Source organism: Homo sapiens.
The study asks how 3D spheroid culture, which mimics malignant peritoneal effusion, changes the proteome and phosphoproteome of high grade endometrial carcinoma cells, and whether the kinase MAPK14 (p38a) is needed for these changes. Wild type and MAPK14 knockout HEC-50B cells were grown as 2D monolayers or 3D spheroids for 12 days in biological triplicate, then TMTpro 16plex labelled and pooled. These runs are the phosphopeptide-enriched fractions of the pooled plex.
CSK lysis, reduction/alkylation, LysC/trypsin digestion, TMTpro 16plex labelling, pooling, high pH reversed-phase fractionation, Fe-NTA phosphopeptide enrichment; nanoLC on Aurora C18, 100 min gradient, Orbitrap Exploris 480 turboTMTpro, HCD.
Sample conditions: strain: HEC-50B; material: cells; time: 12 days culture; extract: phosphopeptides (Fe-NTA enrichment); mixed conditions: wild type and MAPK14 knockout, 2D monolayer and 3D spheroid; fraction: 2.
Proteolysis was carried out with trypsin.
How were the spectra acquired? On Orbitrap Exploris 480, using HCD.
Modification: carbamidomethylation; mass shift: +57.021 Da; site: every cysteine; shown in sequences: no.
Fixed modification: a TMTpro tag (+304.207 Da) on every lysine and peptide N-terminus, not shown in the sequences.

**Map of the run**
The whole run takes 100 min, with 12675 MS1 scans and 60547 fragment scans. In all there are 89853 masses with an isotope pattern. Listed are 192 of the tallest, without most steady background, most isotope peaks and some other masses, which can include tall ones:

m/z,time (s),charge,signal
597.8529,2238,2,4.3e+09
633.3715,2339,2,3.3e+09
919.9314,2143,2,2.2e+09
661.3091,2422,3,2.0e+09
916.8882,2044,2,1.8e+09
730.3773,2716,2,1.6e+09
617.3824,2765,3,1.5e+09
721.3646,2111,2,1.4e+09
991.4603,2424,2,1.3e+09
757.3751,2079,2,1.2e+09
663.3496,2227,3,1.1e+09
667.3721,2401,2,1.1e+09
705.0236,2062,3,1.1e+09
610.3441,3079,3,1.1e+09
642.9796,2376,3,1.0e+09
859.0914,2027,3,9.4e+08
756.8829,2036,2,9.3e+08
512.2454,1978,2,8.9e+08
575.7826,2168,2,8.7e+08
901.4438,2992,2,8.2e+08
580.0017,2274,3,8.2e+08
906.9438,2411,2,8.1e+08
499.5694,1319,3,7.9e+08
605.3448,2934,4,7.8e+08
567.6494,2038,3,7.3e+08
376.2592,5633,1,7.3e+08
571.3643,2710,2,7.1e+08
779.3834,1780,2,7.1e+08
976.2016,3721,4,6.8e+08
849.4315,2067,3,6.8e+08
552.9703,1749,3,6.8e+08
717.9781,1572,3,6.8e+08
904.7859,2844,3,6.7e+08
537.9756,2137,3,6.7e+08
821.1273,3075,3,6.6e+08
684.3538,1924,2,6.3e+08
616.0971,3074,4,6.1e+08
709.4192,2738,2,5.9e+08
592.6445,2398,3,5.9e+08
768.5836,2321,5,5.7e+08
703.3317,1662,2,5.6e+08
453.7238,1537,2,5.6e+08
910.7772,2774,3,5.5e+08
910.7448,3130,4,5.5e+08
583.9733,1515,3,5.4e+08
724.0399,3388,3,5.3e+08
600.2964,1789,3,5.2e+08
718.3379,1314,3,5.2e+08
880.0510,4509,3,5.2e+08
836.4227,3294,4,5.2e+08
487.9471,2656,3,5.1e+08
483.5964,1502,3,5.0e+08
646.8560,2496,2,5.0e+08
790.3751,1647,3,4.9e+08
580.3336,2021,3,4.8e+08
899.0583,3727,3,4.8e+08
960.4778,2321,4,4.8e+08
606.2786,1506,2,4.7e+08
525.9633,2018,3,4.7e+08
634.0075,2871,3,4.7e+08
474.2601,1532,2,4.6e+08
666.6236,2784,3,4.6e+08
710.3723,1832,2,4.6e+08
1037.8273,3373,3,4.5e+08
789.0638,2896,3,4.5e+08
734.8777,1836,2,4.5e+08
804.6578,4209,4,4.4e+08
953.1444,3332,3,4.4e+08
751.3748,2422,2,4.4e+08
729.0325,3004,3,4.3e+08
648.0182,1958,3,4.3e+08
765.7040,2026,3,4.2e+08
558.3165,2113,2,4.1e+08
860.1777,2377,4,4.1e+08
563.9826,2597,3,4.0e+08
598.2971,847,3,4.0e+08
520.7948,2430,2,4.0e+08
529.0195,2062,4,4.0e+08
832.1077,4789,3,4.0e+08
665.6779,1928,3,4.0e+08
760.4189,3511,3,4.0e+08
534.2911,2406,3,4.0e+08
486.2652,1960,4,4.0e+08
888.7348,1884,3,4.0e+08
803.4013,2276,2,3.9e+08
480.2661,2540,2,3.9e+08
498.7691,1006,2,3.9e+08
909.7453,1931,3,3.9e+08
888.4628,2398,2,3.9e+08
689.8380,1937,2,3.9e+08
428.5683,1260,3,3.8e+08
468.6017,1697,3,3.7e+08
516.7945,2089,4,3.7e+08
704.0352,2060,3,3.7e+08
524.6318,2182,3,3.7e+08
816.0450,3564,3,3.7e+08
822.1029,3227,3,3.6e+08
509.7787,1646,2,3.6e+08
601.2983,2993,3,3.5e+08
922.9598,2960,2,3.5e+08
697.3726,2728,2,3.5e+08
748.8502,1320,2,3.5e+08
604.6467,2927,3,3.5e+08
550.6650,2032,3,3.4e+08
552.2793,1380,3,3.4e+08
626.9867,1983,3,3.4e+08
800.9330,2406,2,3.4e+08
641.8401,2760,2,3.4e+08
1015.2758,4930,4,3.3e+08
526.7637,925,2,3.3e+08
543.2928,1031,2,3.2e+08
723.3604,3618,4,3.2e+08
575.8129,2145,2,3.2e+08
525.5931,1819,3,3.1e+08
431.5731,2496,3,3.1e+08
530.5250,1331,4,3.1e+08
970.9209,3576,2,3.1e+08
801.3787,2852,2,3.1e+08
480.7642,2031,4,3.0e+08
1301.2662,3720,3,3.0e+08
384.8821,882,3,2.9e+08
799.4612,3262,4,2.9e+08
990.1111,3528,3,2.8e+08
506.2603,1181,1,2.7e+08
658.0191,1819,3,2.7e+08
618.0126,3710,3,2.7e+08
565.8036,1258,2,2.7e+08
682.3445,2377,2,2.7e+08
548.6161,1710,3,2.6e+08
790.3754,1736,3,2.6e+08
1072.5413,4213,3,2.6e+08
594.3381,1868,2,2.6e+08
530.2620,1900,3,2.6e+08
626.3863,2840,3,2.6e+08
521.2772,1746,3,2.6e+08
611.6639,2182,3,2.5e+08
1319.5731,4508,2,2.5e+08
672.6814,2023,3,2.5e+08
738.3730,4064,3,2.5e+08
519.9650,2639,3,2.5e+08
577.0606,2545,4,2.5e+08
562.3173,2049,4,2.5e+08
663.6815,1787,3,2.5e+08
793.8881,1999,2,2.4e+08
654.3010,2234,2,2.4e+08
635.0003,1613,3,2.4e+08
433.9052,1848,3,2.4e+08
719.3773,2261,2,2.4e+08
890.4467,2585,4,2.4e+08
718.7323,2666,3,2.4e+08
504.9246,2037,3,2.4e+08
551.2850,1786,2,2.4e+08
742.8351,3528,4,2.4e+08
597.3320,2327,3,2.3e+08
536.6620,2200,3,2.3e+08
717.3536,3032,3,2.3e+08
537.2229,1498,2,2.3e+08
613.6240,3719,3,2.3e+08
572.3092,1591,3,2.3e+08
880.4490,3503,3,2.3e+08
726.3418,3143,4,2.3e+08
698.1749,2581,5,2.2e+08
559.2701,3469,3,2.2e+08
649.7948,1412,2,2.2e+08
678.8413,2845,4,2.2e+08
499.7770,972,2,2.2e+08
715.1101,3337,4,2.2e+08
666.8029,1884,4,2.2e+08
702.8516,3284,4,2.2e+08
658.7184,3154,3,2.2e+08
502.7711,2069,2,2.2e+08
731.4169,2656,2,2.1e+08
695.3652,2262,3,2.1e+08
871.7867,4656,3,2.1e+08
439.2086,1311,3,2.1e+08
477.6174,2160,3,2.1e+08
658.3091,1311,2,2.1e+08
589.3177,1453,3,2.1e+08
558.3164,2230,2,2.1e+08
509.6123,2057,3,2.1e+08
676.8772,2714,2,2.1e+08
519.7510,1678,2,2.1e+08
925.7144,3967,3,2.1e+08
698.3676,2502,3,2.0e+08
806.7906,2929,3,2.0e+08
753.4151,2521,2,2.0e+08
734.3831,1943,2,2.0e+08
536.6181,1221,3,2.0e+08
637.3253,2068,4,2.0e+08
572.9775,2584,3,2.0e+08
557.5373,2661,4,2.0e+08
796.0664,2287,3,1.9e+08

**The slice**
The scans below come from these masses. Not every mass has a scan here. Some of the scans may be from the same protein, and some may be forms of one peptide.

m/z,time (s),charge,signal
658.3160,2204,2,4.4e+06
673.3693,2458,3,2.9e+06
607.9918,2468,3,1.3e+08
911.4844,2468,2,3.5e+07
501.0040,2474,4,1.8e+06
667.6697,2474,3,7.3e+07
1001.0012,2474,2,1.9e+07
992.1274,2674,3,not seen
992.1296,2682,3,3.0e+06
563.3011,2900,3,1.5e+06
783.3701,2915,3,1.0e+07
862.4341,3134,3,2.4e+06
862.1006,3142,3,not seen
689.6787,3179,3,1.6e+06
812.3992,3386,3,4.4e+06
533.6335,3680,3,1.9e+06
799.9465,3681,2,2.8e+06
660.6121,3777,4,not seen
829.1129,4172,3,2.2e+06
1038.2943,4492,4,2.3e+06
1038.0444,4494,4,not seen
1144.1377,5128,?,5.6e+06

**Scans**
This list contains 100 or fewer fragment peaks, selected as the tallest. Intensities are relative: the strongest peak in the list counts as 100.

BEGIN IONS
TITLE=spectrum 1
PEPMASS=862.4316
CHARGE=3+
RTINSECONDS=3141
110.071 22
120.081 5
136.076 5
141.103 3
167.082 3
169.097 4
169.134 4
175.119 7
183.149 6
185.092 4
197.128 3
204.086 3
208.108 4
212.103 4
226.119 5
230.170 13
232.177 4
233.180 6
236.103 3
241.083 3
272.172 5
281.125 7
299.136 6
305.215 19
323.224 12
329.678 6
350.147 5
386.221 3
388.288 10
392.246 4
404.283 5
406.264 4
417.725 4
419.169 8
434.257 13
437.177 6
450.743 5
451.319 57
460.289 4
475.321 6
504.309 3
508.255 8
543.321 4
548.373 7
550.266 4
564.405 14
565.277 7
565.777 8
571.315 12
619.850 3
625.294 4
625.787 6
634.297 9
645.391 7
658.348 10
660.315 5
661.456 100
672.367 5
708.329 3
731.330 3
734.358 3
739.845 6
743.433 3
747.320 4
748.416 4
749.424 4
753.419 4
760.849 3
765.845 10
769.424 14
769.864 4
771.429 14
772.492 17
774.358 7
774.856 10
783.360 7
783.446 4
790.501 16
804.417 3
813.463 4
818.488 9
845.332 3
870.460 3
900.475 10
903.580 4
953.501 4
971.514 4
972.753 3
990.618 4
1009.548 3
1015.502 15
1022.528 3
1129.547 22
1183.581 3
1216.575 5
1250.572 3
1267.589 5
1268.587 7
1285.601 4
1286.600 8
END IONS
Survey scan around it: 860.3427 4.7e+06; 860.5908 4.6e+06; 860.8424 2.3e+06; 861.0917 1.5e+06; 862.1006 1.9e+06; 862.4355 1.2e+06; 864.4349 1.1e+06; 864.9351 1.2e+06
ID: EHSLEDNSS[Phospho]PNSLEPLK selected as M+1 (0.95)
Source protein: Synaptotagmin-like protein 2 (SYTL2, Q9HCH5)
Peak identities: [(451.319, "y1"), (564.405, "y2"), (661.456, "y3"), (790.501, "y4"), (903.580, "y5"), (990.618, "y6"), (434.257, "b1"), (571.315, "b2"), (658.348, "b3"), (329.678, "b3 2+"), (771.429, "b4"), (386.221, "b4 2+"), (900.475, "b5"), (450.743, "b5 2+"), (1015.502, "b6"), (508.255, "b6 2+"), (1129.547, "b7"), (565.277, "b7 2+"), (1216.575, "b8"), (772.492, "y4-H2O"), (753.419, "b4-H2O"), (1285.601, "b9-H3PO4"), (406.264, "a1"), (543.321, "a2"), (743.433, "a4"), (212.103, "PN internal"), (281.125, "PNS-H2O internal"), (299.136, "PNS internal"), (110.071, "imm(H)"), (305.215, "whole tag"), (565.777, "b7 2+ M+1"), (1286.600, "b9-H3PO4 M+1")]

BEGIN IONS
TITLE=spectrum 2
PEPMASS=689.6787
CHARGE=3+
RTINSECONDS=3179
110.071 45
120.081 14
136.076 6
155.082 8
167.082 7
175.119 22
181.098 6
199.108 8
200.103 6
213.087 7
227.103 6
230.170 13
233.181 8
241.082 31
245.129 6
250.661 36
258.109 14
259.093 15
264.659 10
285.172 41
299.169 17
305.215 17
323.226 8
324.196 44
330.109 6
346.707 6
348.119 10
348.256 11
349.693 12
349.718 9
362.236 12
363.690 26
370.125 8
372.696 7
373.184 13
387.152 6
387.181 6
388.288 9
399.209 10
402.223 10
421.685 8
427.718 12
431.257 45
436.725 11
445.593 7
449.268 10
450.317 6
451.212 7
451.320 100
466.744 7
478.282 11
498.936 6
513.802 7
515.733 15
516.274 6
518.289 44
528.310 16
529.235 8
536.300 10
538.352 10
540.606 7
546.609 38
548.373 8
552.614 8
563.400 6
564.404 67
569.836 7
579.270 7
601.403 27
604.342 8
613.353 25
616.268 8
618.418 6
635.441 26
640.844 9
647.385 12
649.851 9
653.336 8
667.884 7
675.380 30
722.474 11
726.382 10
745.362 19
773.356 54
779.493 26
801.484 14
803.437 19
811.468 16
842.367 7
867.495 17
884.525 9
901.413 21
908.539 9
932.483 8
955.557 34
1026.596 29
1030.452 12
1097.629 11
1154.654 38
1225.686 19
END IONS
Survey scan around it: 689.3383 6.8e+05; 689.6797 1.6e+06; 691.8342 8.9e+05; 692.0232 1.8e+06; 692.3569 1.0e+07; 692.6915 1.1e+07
ID: GS[Phospho]PFQEEEGSALK (0.99)
Source protein: Nestin (NES, P48681)
Peak identities: [(451.320, "y1"), (564.404, "y2"), (635.441, "y3"), (722.474, "y4"), (779.493, "y5"), (908.539, "y6"), (362.236, "b1"), (529.235, "b2"), (773.356, "b4"), (901.413, "b5"), (1030.452, "b6"), (618.418, "y3-NH3"), (431.257, "b2-H3PO4"), (528.310, "b3-H3PO4"), (675.380, "b4-H3PO4"), (803.437, "b5-H3PO4"), (932.483, "b6-H3PO4"), (745.362, "a4"), (387.152, "QEE internal"), (120.081, "imm(F)"), (305.215, "whole tag")]

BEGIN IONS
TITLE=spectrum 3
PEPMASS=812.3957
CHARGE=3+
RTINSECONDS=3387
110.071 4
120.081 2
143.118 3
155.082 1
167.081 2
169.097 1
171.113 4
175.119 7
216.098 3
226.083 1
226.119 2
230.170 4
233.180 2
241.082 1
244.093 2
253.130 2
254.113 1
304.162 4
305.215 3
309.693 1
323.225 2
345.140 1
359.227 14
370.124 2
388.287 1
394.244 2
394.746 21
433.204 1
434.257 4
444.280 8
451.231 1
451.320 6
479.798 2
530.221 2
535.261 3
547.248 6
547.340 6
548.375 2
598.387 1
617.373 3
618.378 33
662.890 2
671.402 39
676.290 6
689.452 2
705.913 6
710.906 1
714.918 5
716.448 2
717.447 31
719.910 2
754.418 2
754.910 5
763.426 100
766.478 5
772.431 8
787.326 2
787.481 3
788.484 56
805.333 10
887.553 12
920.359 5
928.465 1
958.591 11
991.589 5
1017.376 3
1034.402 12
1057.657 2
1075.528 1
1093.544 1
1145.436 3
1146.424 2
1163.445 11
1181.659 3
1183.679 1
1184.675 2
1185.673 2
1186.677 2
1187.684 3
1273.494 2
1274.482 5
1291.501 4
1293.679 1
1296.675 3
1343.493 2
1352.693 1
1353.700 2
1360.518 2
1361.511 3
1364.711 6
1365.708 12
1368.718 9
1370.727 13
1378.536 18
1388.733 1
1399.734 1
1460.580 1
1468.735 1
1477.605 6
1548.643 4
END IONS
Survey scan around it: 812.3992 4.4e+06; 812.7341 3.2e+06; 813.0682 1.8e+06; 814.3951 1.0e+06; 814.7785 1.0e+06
ID: ELAVAVAVSQENDEENEER (0.90)
Source protein: Peptidylprolyl isomerase domain and WD repeat-containing protein 1 (PPWD1, Q96BP3)
Peak identities: [(175.119, "y1"), (304.162, "y2"), (433.204, "y3"), (547.248, "y4"), (676.290, "y5"), (805.333, "y6"), (920.359, "y7"), (1034.402, "y8"), (1163.445, "y9"), (1291.501, "y10"), (1378.536, "y11"), (1477.605, "y12"), (1548.643, "y13"), (434.257, "b1"), (547.340, "b2"), (618.378, "b3"), (717.447, "b4"), (788.484, "b5"), (887.553, "b6"), (958.591, "b7"), (1057.657, "b8"), (530.221, "y4-NH3"), (787.326, "y6-H2O"), (1017.376, "y8-NH3"), (1145.436, "y9-H2O"), (1146.424, "y9-NH3"), (1273.494, "y10-H2O"), (1274.482, "y10-NH3"), (1360.518, "y11-H2O"), (1361.511, "y11-NH3"), (1460.580, "y12-NH3"), (689.452, "a4"), (143.118, "AV-CO internal"), (171.113, "AV internal"), (216.098, "SQ internal"), (226.083, "EN-H2O internal"), (244.093, "EN internal"), (345.140, "SQE internal"), (305.215, "whole tag")]

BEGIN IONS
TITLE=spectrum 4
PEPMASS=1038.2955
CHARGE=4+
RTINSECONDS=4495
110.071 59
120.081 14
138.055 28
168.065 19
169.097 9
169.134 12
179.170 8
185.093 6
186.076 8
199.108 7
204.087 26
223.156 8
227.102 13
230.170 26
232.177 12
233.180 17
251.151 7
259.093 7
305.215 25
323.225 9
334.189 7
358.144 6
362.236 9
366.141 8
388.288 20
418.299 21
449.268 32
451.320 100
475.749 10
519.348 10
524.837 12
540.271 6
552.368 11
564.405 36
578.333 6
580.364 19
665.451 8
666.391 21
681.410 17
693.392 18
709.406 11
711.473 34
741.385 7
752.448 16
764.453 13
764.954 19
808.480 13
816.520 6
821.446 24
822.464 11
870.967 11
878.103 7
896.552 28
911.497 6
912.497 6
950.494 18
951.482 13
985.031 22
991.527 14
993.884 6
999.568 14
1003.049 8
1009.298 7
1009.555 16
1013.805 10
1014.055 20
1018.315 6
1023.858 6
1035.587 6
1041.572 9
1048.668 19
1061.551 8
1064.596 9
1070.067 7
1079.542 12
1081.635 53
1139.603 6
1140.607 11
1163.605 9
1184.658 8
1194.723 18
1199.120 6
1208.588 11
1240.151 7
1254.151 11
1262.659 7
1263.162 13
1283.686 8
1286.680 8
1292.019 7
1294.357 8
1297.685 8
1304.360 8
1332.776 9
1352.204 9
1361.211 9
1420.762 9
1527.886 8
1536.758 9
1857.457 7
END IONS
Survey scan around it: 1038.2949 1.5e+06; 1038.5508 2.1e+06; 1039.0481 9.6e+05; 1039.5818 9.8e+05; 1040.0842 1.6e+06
ID: GSPFQEEEGSALKTS[Phospho]WAGAPVHLGQGQFLK selected as M+1 (0.70); alternatively GSPFQEEEGSALKT[Phospho]SWAGAPVHLGQGQFLK selected as M+1 (0.20); alternatively GSPFQEEEGS[Phospho]ALKTSWAGAPVHLGQGQFLK selected as M+1 (0.05)
Source protein: Nestin (NES, P48681)
Peak identities for the leading candidate: [(451.320, "y1"), (564.405, "y2"), (711.473, "y3"), (896.552, "y5"), (1081.635, "y7"), (1194.723, "y8"), (666.391, "y9 2+"), (1527.886, "y11"), (764.453, "y11 2+"), (362.236, "b1"), (449.268, "b2"), (693.392, "b4"), (821.446, "b5"), (950.494, "b6"), (1079.542, "b7"), (1208.588, "b8"), (1536.758, "b12"), (985.031, "b13 2+"), (1064.596, "y7-NH3"), (1070.067, "b15-H3PO4 2+"), (1262.659, "b19-H3PO4 2+"), (334.189, "PVH internal"), (110.071, "imm(H)"), (120.081, "imm(F)"), (305.215, "whole tag"), (764.954, "y11 2+ M+1"), (1263.162, "b19-H3PO4 2+ M+1")]

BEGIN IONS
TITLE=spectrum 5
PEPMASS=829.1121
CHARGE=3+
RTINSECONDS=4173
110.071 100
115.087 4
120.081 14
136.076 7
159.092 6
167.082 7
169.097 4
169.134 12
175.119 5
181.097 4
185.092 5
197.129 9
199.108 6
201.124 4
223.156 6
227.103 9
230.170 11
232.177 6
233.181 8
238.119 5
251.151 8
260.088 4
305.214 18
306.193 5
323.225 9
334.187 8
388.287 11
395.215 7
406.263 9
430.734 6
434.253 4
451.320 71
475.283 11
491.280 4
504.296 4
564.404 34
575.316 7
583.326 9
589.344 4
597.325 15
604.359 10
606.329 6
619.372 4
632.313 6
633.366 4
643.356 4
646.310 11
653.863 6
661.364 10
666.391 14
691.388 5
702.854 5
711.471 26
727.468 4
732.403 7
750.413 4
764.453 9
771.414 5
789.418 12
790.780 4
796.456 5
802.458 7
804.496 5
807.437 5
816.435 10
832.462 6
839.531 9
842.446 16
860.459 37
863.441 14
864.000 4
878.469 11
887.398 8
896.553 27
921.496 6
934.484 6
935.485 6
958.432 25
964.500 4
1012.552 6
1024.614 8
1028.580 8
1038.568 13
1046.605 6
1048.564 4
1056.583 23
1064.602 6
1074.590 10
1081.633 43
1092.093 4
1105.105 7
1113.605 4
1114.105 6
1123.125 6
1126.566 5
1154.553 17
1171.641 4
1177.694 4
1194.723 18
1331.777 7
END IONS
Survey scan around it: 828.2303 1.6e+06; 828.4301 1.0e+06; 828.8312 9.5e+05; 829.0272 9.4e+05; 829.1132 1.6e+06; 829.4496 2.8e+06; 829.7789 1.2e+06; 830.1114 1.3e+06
ID: TS[Phospho]WAGAPVHLGQGQFLK (0.95); alternatively T[Phospho]SWAGAPVHLGQGQFLK (0.05)
Source protein: Nestin (NES, P48681)
Peak identities for the leading candidate: [(451.320, "y1"), (564.404, "y2"), (711.471, "y3"), (839.531, "y4"), (896.553, "y5"), (1024.614, "y6"), (1081.633, "y7"), (1194.723, "y8"), (1331.777, "y9"), (666.391, "y9 2+"), (764.453, "y11 2+"), (864.000, "y14 2+"), (406.263, "b1"), (887.398, "b5"), (958.432, "b6"), (1154.553, "b8"), (646.310, "b9 2+"), (702.854, "b10 2+"), (504.296, "y6-NH3 2+"), (1064.602, "y7-NH3"), (1177.694, "y8-NH3"), (589.344, "y8-NH3 2+"), (475.283, "b2-H3PO4"), (661.364, "b3-H3PO4"), (732.403, "b4-H3PO4"), (789.418, "b5-H3PO4"), (860.459, "b6-H3PO4"), (1056.583, "b8-H3PO4"), (597.325, "b9-H3PO4 2+"), (653.863, "b10-H3PO4 2+"), (1126.566, "a8"), (796.456, "parent-H3PO4 3+"), (169.097, "AP internal"), (169.134, "PV-CO internal"), (197.129, "PV internal"), (223.156, "HL-CO internal"), (251.151, "HL internal"), (334.187, "PVH internal"), (110.071, "imm(H)"), (120.081, "imm(F)"), (159.092, "imm(W)"), (305.214, "whole tag")]

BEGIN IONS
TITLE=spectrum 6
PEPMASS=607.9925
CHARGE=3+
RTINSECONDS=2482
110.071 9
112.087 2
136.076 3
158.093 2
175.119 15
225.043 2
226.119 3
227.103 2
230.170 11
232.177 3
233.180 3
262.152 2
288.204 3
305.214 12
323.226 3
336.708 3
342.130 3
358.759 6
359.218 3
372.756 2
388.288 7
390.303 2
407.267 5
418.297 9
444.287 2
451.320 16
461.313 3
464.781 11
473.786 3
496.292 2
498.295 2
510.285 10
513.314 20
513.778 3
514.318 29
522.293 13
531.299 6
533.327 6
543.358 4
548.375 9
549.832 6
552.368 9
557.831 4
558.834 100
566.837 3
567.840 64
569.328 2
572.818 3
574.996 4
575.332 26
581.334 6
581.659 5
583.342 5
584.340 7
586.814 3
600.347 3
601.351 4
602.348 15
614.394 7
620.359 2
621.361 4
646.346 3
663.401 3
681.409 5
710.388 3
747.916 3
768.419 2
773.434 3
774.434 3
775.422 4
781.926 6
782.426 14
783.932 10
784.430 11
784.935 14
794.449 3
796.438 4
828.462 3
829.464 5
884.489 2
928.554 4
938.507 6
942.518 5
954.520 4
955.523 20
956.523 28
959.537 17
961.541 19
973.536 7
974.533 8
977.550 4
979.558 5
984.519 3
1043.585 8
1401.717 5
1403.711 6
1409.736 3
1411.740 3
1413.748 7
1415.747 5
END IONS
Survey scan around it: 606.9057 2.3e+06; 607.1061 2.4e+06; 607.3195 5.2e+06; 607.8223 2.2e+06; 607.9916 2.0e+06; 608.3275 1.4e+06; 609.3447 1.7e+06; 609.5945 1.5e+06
ID: RVALS[Phospho]DDETK (0.99)
Source protein: DNA polymerase delta subunit 3 (POLD3, Q15054)
Peak identities: [(451.320, "y1"), (552.368, "y2"), (681.409, "y3"), (796.438, "y4"), (461.313, "b1"), (372.756, "b4 2+"), (663.401, "y3-H2O"), (543.358, "b2-NH3"), (614.394, "b3-NH3"), (407.267, "b5-H3PO4 2+"), (928.554, "b6-H3PO4"), (464.781, "b6-H3PO4 2+"), (1043.585, "b7-H3PO4"), (522.293, "b7-H3PO4 2+"), (586.814, "b8-H3PO4 2+"), (575.332, "parent-H3PO4 3+"), (112.087, "imm(R-NH3)"), (305.214, "whole tag")]

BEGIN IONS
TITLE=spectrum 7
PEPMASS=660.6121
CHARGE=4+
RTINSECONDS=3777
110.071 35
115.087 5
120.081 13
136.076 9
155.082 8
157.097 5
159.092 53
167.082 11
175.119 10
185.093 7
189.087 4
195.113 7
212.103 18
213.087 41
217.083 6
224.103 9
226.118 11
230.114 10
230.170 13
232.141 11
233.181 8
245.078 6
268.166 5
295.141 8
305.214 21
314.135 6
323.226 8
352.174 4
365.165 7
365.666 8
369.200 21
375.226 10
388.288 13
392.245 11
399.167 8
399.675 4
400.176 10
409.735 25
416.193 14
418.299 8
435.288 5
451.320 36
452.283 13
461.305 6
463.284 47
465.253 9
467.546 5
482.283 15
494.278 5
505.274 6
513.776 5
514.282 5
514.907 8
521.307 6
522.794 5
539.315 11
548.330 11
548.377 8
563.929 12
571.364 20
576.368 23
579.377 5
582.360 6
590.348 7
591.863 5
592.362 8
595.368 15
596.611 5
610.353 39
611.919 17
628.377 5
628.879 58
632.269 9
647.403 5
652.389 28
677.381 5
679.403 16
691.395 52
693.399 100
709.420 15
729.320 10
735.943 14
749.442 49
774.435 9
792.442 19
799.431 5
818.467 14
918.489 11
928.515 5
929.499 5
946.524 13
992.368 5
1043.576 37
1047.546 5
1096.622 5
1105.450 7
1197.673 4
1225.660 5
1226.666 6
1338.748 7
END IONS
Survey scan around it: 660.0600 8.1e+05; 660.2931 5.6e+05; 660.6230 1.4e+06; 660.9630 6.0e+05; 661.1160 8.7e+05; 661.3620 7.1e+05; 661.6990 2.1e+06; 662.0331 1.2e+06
ID: FSAVKDELPQS[Phospho]PGLIHGR (0.99)
Source protein: Synaptotagmin-like protein 2 (SYTL2, Q9HCH5)
Peak identities: [(175.119, "y1"), (232.141, "y2"), (369.200, "y3"), (482.283, "y4"), (595.368, "y5"), (652.389, "y6"), (749.442, "y7"), (375.226, "y7 2+"), (452.283, "b1"), (539.315, "b2"), (610.353, "b3"), (709.420, "b4"), (571.364, "b5 2+"), (628.879, "b6 2+"), (693.399, "b7 2+"), (352.174, "y3-NH3"), (465.253, "y4-NH3"), (818.467, "y8-H3PO4"), (409.735, "y8-H3PO4 2+"), (946.524, "y9-H3PO4"), (1043.576, "y10-H3PO4"), (521.307, "b2-H2O"), (582.360, "a3"), (155.082, "PG internal"), (217.083, "DE-CO internal"), (226.118, "PQ internal"), (245.078, "DE internal"), (268.166, "PGL internal"), (647.403, "VKD internal"), (677.381, "KDE internal"), (110.071, "imm(H)"), (120.081, "imm(F)"), (305.214, "whole tag")]

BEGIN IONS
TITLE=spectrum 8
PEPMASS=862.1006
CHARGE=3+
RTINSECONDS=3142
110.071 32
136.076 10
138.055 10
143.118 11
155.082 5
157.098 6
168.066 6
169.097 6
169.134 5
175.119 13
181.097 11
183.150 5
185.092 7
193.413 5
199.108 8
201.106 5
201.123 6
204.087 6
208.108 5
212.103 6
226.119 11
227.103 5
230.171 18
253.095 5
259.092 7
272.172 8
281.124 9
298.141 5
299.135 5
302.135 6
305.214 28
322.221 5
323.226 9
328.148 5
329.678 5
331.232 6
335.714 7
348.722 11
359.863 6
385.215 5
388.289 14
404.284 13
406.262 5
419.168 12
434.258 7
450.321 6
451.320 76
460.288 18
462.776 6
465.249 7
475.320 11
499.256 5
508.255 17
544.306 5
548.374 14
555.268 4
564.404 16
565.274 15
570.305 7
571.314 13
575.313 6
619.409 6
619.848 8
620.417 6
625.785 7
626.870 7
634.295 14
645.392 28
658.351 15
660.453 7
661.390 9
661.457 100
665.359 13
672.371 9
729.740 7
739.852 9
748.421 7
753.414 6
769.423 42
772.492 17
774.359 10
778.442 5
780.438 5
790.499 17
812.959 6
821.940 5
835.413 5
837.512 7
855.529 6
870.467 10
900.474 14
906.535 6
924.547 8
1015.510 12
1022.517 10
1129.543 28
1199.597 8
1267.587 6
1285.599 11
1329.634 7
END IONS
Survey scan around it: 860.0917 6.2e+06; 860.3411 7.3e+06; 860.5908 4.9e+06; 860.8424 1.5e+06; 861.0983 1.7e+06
ID: EHSLEDNSS[Phospho]PNSLEPLK (0.65); alternatively EHSLEDNSSPNS[Phospho]LEPLK (0.20); alternatively EHSLEDNS[Phospho]SPNSLEPLK (0.10)
Source protein: Synaptotagmin-like protein 2 (SYTL2, Q9HCH5)
Peak identities for the leading candidate: [(451.320, "y1"), (564.404, "y2"), (661.457, "y3"), (331.232, "y3 2+"), (790.499, "y4"), (434.258, "b1"), (571.314, "b2"), (658.351, "b3"), (329.678, "b3 2+"), (900.474, "b5"), (1015.510, "b6"), (508.255, "b6 2+"), (1129.543, "b7"), (565.274, "b7 2+"), (772.492, "y4-H2O"), (1285.599, "b9-H3PO4"), (406.262, "a1"), (281.124, "PNS-H2O internal"), (299.135, "PNS internal"), (110.071, "imm(H)"), (305.214, "whole tag")]

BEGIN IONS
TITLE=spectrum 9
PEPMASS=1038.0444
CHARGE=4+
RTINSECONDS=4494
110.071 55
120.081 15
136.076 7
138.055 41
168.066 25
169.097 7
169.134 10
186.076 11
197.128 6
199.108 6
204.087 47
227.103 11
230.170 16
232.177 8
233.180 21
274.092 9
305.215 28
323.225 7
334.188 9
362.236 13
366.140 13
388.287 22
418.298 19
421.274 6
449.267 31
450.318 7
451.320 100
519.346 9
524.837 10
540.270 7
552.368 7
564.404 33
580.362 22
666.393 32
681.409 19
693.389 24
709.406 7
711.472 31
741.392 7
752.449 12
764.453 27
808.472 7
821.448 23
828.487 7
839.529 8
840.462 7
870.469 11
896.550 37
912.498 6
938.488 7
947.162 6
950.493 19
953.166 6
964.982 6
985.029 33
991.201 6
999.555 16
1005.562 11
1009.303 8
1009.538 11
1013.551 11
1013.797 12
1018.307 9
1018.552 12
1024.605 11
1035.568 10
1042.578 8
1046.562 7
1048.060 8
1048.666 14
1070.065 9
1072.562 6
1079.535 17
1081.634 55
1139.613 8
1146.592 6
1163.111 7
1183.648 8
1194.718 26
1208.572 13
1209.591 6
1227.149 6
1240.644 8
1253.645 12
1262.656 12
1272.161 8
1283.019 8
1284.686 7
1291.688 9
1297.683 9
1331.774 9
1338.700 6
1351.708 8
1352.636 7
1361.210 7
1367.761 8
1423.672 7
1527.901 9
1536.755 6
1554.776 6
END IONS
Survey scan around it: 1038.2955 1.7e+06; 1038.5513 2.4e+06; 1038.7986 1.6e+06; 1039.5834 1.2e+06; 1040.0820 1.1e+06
Compared with scan 5, the neutral mass is about 1663.83 Da heavier. Recurring here: that scan's y4, y5, y6, y7, y8, y9, y9 2+ and y11 2+.
ID: GSPFQEEEGSALKTS[Phospho]WAGAPVHLGQGQFLK (0.75); alternatively GSPFQEEEGSALKT[Phospho]SWAGAPVHLGQGQFLK (0.20)
Source protein: Nestin (NES, P48681)
Peak identities for the leading candidate: [(451.320, "y1"), (564.404, "y2"), (711.472, "y3"), (839.529, "y4"), (896.550, "y5"), (1024.605, "y6"), (1081.634, "y7"), (1194.718, "y8"), (1331.774, "y9"), (666.393, "y9 2+"), (1527.901, "y11"), (764.453, "y11 2+"), (828.487, "y13 2+"), (362.236, "b1"), (449.267, "b2"), (693.389, "b4"), (821.448, "b5"), (950.493, "b6"), (1079.535, "b7"), (1208.572, "b8"), (1352.636, "b10"), (1423.672, "b11"), (1536.755, "b12"), (985.029, "b13 2+"), (1070.065, "b15-H3PO4 2+"), (1163.111, "b16-H3PO4 2+"), (1262.656, "b19-H3PO4 2+"), (1554.776, "b24-NH3 2+"), (421.274, "a2"), (1013.551, "parent-H3PO4 4+"), (169.097, "AP internal"), (169.134, "PV-CO internal"), (197.128, "PV internal"), (334.188, "PVH internal"), (110.071, "imm(H)"), (120.081, "imm(F)"), (305.215, "whole tag"), (1013.797, "parent-H3PO4 4+ M+1")]

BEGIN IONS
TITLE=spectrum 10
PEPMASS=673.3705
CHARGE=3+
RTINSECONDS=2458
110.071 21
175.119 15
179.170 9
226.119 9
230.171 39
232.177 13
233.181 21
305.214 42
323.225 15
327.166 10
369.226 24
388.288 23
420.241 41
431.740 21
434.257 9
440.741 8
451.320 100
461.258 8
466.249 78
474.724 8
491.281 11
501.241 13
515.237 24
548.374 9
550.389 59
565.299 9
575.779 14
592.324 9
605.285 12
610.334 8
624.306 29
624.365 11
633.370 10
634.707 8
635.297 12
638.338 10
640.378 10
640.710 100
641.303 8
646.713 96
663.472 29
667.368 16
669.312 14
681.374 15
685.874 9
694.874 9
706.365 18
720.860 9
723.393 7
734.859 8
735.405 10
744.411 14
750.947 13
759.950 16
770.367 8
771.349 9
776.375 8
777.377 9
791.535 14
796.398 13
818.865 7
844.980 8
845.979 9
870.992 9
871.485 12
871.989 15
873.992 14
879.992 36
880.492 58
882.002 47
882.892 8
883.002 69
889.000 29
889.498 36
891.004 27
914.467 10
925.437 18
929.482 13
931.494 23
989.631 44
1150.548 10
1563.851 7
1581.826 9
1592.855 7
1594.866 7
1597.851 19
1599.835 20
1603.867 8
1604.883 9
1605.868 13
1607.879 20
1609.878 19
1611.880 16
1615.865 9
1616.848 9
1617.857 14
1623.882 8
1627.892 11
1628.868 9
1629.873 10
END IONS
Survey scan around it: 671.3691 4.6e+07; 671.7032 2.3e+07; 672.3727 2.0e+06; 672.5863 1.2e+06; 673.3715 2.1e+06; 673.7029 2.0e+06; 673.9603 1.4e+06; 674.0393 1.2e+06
ID: DATNRS[Phospho]PTQIVK (0.99)
Source protein: Rho GTPase-activating protein 32 (ARHGAP32, A7KAX9)
Peak identities: [(451.320, "y1"), (550.389, "y2"), (663.472, "y3"), (791.535, "y4"), (989.631, "y6"), (420.241, "b1"), (491.281, "b2"), (592.324, "b3"), (706.365, "b4"), (431.740, "b5 2+"), (515.237, "b6 2+"), (734.859, "b10 2+"), (1581.826, "y11-NH3"), (750.947, "y11-H3PO4 2+"), (931.494, "b6-H3PO4"), (466.249, "b6-H3PO4 2+"), (565.299, "b8-H3PO4 2+"), (605.285, "b8-H2O 2+"), (669.312, "b9-H2O 2+"), (685.874, "b10-H3PO4 2+"), (735.405, "b11-H3PO4 2+"), (640.710, "parent-H3PO4 3+"), (667.368, "parent-H2O 3+"), (327.166, "PTQ internal"), (305.214, "whole tag")]

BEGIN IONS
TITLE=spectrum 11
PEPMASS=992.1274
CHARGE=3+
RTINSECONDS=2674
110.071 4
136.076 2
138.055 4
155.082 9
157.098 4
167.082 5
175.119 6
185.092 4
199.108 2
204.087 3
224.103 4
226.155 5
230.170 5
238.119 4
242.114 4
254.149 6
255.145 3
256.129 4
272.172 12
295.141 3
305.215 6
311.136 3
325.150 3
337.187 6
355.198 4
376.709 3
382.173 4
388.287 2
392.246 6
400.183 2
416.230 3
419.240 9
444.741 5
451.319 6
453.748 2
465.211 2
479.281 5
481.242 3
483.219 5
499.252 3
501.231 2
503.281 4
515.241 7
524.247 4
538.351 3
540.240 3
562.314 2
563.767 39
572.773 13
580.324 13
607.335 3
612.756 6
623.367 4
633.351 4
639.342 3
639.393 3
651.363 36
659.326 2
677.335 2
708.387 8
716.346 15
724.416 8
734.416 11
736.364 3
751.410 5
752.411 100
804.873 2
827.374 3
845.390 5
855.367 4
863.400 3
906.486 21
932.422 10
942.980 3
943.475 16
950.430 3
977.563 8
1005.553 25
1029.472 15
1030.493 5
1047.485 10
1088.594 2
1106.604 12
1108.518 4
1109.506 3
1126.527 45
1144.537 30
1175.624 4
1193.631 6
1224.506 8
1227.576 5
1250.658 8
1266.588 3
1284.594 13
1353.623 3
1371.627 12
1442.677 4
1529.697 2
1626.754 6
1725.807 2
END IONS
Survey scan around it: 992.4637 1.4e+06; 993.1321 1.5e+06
ID: SSTATPGVTSGPSASGTPPSEGGGGS[Phospho]FPR (0.50); alternatively SSTATPGVTSGPSASGTPPS[Phospho]EGGGGSFPR (0.40); alternatively SSTATPGVTSGPSASGT[Phospho]PPSEGGGGSFPR (0.05)
Source protein: Ral guanine nucleotide dissociation stimulator-like 2 (RGL2, O15211)
Peak identities for the leading candidate: [(175.119, "y1"), (272.172, "y2"), (419.240, "y3"), (1224.506, "y12"), (612.756, "y12 2+"), (392.246, "b1"), (479.281, "b2"), (580.324, "b3"), (651.363, "b4"), (752.411, "b5"), (906.486, "b7"), (1005.553, "b8"), (1106.604, "b9"), (1193.631, "b10"), (1250.658, "b11"), (255.145, "y2-NH3"), (659.326, "y7-H3PO4"), (716.346, "y8-H3PO4"), (845.390, "y9-H3PO4"), (932.422, "y10-H3PO4"), (1029.472, "y11-H3PO4"), (515.241, "y11-H3PO4 2+"), (1126.527, "y12-H3PO4"), (563.767, "y12-H3PO4 2+"), (1227.576, "y13-H3PO4"), (1284.594, "y14-H3PO4"), (1371.627, "y15-H3PO4"), (1442.677, "y16-H3PO4"), (1529.697, "y17-H3PO4"), (1626.754, "y18-H3PO4"), (562.314, "b3-H2O"), (633.351, "b4-H2O"), (1088.594, "b9-H2O"), (1175.624, "b10-H2O"), (623.367, "a4"), (724.416, "a5"), (977.563, "a8"), (155.082, "PG internal"), (157.098, "GV internal"), (167.082, "PS-H2O internal"), (185.092, "PS internal"), (199.108, "TP internal"), (224.103, "SGP-H2O internal"), (238.119, "TPG-H2O internal"), (242.114, "SGP internal"), (254.149, "PGV internal"), (256.129, "TPG internal"), (355.198, "TPGV internal"), (400.183, "PSASG internal"), (499.252, "PGVTSG internal"), (501.231, "PSASGT internal"), (305.215, "whole tag")]

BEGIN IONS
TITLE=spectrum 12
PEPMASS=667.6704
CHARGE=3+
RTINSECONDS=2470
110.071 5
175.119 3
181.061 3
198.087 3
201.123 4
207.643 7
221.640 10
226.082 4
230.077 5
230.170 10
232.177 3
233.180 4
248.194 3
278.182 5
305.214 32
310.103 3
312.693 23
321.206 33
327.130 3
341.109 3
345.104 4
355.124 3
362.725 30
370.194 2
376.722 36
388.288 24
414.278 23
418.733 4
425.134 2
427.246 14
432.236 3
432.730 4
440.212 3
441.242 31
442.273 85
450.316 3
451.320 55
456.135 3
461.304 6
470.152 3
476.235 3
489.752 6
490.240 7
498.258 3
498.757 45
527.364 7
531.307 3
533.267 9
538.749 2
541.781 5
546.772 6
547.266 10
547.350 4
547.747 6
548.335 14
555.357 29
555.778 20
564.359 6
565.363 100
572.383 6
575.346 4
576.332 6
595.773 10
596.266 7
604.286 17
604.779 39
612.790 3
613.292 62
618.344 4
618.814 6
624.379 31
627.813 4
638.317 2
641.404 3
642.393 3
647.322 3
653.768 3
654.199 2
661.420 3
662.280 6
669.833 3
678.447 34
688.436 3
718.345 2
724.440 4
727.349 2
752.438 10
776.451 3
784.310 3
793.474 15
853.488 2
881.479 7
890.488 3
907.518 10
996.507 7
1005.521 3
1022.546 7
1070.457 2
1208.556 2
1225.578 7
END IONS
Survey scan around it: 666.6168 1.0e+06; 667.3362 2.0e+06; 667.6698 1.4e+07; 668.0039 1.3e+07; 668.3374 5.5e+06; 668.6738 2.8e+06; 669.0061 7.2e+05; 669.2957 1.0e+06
ID: HLS[Phospho]QEDNDLNK (0.99)
Source protein: Coiled-coil domain-containing protein 82 (CCDC82, Q8N4S0)
Peak identities: [(451.320, "y1"), (565.363, "y2"), (678.447, "y3"), (793.474, "y4"), (907.518, "y5"), (1022.546, "y6"), (442.273, "b1"), (221.640, "b1 2+"), (555.357, "b2"), (278.182, "b2 2+"), (547.747, "b6 2+"), (662.280, "b8 2+"), (547.350, "y2-H2O"), (548.335, "y2-NH3"), (661.420, "y3-NH3"), (776.451, "y4-NH3"), (890.488, "y5-NH3"), (1005.521, "y6-NH3"), (624.379, "b3-H3PO4"), (312.693, "b3-H3PO4 2+"), (752.438, "b4-H3PO4"), (376.722, "b4-H3PO4 2+"), (881.479, "b5-H3PO4"), (441.242, "b5-H3PO4 2+"), (996.507, "b6-H3PO4"), (498.757, "b6-H3PO4 2+"), (555.778, "b7-H3PO4 2+"), (1225.578, "b8-H3PO4"), (613.292, "b8-H3PO4 2+"), (653.768, "b8-NH3 2+"), (669.833, "b9-H3PO4 2+"), (414.278, "a1"), (527.364, "a2"), (230.077, "DN internal"), (345.104, "DND internal"), (110.071, "imm(H)"), (305.214, "whole tag")]

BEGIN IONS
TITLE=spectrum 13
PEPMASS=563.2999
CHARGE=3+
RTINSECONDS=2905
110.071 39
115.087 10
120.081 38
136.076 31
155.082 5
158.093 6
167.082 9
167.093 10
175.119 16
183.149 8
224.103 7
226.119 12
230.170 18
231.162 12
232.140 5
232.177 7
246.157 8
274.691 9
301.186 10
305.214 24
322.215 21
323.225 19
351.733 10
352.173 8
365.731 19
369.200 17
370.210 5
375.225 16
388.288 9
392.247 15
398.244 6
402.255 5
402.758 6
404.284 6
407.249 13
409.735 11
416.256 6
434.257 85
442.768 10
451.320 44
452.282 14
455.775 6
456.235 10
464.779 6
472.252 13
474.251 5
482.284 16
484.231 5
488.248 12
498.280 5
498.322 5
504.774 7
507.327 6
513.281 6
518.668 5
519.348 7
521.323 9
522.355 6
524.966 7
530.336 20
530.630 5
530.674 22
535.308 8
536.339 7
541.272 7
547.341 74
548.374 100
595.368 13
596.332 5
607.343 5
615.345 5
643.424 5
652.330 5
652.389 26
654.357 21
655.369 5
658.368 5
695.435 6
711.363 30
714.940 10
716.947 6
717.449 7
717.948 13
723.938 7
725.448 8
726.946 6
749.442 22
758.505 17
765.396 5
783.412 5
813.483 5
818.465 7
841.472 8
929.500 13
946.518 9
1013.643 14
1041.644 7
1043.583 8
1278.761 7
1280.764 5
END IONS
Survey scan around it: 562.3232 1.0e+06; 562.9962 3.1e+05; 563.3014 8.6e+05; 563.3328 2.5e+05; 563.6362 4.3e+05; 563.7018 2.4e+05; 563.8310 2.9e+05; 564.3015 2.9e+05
Against scan 7, this peptide measures about 951.54 Da lighter. The peaks in common include that scan's y1, y2, y3, y4, y5, y6, y7 and y7 2+.
ID: ELPQS[Phospho]PGLIHGR (0.99)
Source protein: Synaptotagmin-like protein 2 (SYTL2, Q9HCH5)
Peak identities: [(175.119, "y1"), (232.140, "y2"), (369.200, "y3"), (482.284, "y4"), (595.368, "y5"), (652.389, "y6"), (749.442, "y7"), (375.225, "y7 2+"), (434.257, "b1"), (547.341, "b2"), (158.093, "y1-NH3"), (352.173, "y3-NH3"), (818.465, "y8-H3PO4"), (409.735, "y8-H3PO4 2+"), (946.518, "y9-H3PO4"), (1043.583, "y10-H3PO4"), (841.472, "b5-H3PO4"), (519.348, "a2"), (110.071, "imm(H)"), (305.214, "whole tag")]

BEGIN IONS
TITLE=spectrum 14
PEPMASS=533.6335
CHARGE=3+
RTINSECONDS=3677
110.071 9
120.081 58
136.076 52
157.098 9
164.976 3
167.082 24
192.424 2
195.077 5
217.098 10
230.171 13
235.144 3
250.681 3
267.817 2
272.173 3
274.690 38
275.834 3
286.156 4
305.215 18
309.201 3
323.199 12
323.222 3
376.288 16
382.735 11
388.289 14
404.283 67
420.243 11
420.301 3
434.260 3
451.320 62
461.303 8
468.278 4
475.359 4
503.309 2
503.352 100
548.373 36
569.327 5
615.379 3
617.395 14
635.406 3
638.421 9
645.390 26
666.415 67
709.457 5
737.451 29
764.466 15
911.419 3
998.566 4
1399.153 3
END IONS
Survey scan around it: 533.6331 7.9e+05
ID: VVYAFS[Phospho]PK (0.95)
Source protein: Rho GTPase-activating protein 32 (ARHGAP32, A7KAX9)
Peak identities: [(451.320, "y1"), (548.373, "y2"), (274.690, "y2 2+"), (404.283, "b1"), (503.352, "b2"), (666.415, "b3"), (737.451, "b4"), (617.395, "y3-H3PO4"), (309.201, "y3-H3PO4 2+"), (764.466, "y4-H3PO4"), (382.735, "y4-H3PO4 2+"), (998.566, "y6-H3PO4"), (376.288, "a1"), (475.359, "a2"), (638.421, "a3"), (709.457, "a4"), (120.081, "imm(F)"), (136.076, "imm(Y)"), (305.215, "whole tag")]

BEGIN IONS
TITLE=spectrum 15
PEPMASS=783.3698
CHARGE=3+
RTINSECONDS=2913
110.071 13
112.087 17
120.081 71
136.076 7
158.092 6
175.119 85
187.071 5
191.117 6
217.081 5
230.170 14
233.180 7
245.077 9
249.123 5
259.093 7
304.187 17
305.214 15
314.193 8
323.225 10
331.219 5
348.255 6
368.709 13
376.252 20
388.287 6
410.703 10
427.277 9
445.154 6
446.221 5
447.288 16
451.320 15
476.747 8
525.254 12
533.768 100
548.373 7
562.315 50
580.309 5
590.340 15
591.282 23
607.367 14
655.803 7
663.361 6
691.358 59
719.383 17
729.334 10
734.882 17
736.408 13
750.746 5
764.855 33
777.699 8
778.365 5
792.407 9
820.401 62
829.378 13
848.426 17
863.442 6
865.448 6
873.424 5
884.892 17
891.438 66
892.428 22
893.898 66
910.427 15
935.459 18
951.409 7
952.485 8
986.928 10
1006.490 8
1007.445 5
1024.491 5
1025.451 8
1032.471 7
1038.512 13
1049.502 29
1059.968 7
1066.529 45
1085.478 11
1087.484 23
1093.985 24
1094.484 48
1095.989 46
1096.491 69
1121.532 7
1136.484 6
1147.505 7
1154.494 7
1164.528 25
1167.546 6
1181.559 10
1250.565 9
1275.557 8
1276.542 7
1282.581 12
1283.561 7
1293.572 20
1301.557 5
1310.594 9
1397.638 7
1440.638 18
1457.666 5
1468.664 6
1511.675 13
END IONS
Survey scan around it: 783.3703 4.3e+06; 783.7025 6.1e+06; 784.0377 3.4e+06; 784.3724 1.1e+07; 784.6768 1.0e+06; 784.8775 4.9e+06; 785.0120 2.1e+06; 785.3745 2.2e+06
ID: AADEEAFEDNSEEYIRR (0.99)
Source protein: Exportin-2 (CSE1L, P55060)
Peak identities: [(175.119, "y1"), (331.219, "y2"), (607.367, "y4"), (304.187, "y4 2+"), (736.408, "y5"), (368.709, "y5 2+"), (865.448, "y6"), (952.485, "y7"), (476.747, "y7 2+"), (1066.529, "y8"), (533.768, "y8 2+"), (1181.559, "y9"), (591.282, "y9 2+"), (1310.594, "y10"), (655.803, "y10 2+"), (1457.666, "y11"), (729.334, "y11 2+"), (764.855, "y12 2+"), (829.378, "y13 2+"), (893.898, "y14 2+"), (951.409, "y15 2+"), (986.928, "y16 2+"), (376.252, "b1"), (447.288, "b2"), (562.315, "b3"), (691.358, "b4"), (820.401, "b5"), (891.438, "b6"), (1038.512, "b7"), (1167.546, "b8"), (1282.581, "b9"), (158.092, "y1-NH3"), (314.193, "y2-NH3"), (427.277, "y3-NH3"), (590.340, "y4-NH3"), (719.383, "y5-NH3"), (848.426, "y6-NH3"), (935.459, "y7-NH3"), (1049.502, "y8-NH3"), (525.254, "y8-NH3 2+"), (1164.528, "y9-NH3"), (1293.572, "y10-NH3"), (1440.638, "y11-NH3"), (1511.675, "y12-NH3"), (884.892, "y14-H2O 2+"), (873.424, "b6-H2O"), (348.255, "a1"), (663.361, "a4"), (792.407, "a5"), (863.442, "a6"), (777.699, "parent-NH3 3+"), (187.071, "AD internal"), (217.081, "SE internal"), (245.077, "DE internal"), (259.093, "EE internal"), (445.154, "ADEE internal"), (112.087, "imm(R-NH3)"), (120.081, "imm(F)"), (136.076, "imm(Y)"), (305.214, "whole tag")]

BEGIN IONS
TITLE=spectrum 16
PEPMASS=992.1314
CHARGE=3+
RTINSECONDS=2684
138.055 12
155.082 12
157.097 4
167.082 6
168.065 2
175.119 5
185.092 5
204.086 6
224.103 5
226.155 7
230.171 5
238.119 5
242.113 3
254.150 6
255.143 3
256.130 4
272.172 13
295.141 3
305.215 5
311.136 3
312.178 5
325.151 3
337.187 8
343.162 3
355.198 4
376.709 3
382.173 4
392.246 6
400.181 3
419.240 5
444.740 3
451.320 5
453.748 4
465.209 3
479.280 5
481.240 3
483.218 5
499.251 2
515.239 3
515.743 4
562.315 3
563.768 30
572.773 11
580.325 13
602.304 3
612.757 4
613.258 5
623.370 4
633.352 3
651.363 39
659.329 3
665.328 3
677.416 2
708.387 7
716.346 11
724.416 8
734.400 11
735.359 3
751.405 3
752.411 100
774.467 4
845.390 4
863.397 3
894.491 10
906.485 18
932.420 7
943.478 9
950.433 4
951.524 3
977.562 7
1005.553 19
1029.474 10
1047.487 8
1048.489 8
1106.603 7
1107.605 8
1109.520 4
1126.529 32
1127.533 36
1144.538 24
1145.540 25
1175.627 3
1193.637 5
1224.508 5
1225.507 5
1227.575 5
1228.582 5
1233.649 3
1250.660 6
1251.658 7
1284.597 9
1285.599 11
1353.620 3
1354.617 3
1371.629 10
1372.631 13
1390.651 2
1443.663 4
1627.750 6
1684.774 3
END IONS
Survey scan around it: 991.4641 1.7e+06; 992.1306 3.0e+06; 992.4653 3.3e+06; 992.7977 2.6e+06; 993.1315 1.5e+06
ID: SSTATPGVTSGPSASGTPPSEGGGGS[Phospho]FPR (0.90); alternatively SSTATPGVTSGPSASGTPPS[Phospho]EGGGGSFPR (0.05)
Source protein: Ral guanine nucleotide dissociation stimulator-like 2 (RGL2, O15211)
Peak identities for the leading candidate: [(175.119, "y1"), (272.172, "y2"), (419.240, "y3"), (1224.508, "y12"), (612.757, "y12 2+"), (392.246, "b1"), (479.280, "b2"), (580.325, "b3"), (651.363, "b4"), (752.411, "b5"), (906.485, "b7"), (1005.553, "b8"), (1106.603, "b9"), (1193.637, "b10"), (1250.660, "b11"), (255.143, "y2-NH3"), (602.304, "y6-H3PO4"), (659.329, "y7-H3PO4"), (716.346, "y8-H3PO4"), (845.390, "y9-H3PO4"), (932.420, "y10-H3PO4"), (1029.474, "y11-H3PO4"), (515.239, "y11-H3PO4 2+"), (1126.529, "y12-H3PO4"), (563.768, "y12-H3PO4 2+"), (1227.575, "y13-H3PO4"), (1284.597, "y14-H3PO4"), (1371.629, "y15-H3PO4"), (562.315, "b3-H2O"), (633.352, "b4-H2O"), (734.400, "b5-H2O"), (1175.627, "b10-H2O"), (623.370, "a4"), (724.416, "a5"), (977.562, "a8"), (155.082, "PG internal"), (157.097, "GV internal"), (167.082, "PS-H2O internal"), (185.092, "PS internal"), (224.103, "SGP-H2O internal"), (238.119, "TPG-H2O internal"), (242.113, "SGP internal"), (254.150, "PGV internal"), (256.130, "TPG internal"), (343.162, "TSGP internal"), (355.198, "TPGV internal"), (400.181, "PSASG internal"), (499.251, "PGVTSG internal"), (305.215, "whole tag"), (515.743, "y11-H3PO4 2+ M+1"), (613.258, "y12 2+ M+1"), (1107.605, "b9 M+1"), (1127.533, "y12-H3PO4 M+1"), (1225.507, "y12 M+1"), (1228.582, "y13-H3PO4 M+1"), (1251.658, "b11 M+1"), (1285.599, "y14-H3PO4 M+1"), (1372.631, "y15-H3PO4 M+1")]

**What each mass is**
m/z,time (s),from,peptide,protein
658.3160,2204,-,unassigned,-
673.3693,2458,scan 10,DATNRS[Phospho]PTQIVK,ARHGAP32
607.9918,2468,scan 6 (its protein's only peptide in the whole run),RVALS[Phospho]DDETK,POLD3 (rests on one peptide)
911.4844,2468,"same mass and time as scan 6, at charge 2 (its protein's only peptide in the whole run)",RVALS[Phospho]DDETK,POLD3 (rests on one peptide)
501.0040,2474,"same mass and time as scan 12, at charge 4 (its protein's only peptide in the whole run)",HLS[Phospho]QEDNDLNK,CCDC82 (rests on one peptide)
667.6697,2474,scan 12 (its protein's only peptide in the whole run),HLS[Phospho]QEDNDLNK,CCDC82 (rests on one peptide)
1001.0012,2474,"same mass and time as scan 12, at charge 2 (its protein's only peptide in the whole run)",HLS[Phospho]QEDNDLNK,CCDC82 (rests on one peptide)
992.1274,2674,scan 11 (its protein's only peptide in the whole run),SSTATPGVTSGPSASGTPPSEGGGGS[Phospho]FPR (site uncertain),RGL2 (rests on one peptide)
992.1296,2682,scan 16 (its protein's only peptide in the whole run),SSTATPGVTSGPSASGTPPSEGGGGS[Phospho]FPR (site uncertain),RGL2 (rests on one peptide)
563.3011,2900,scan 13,ELPQS[Phospho]PGLIHGR,SYTL2
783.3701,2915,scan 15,AADEEAFEDNSEEYIRR,CSE1L
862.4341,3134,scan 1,EHSLEDNSS[Phospho]PNSLEPLK selected as M+1,SYTL2
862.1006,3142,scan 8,EHSLEDNSS[Phospho]PNSLEPLK (site uncertain),SYTL2
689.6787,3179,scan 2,GS[Phospho]PFQEEEGSALK,NES
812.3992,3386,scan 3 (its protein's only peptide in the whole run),ELAVAVAVSQENDEENEER,PPWD1 (rests on one peptide)
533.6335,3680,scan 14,VVYAFS[Phospho]PK,ARHGAP32
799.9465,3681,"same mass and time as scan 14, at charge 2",VVYAFS[Phospho]PK,ARHGAP32
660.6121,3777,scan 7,FSAVKDELPQS[Phospho]PGLIHGR,SYTL2
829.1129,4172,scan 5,TS[Phospho]WAGAPVHLGQGQFLK (site uncertain),NES
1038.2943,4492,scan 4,GSPFQEEEGSALKTS[Phospho]WAGAPVHLGQGQFLK selected as M+1 (site uncertain),NES
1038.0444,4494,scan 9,GSPFQEEEGSALKTS[Phospho]WAGAPVHLGQGQFLK (site uncertain),NES
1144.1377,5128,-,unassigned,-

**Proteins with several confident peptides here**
- Scans 1, 7, 8 and 13: 3 peptides of Synaptotagmin-like protein 2 (SYTL2, Q9HCH5). These scans cover residues 314-330 and 334-351 of its 934 residues.
- Scans 2, 4, 5 and 9: 3 peptides of Nestin (NES, P48681). These scans cover residues 1576-1605 of its 1621 residues.
- Scans 10 and 14: 2 peptides of Rho GTPase-activating protein 32 (ARHGAP32, A7KAX9). These scans cover residues 887-894 and 947-958 of its 2087 residues.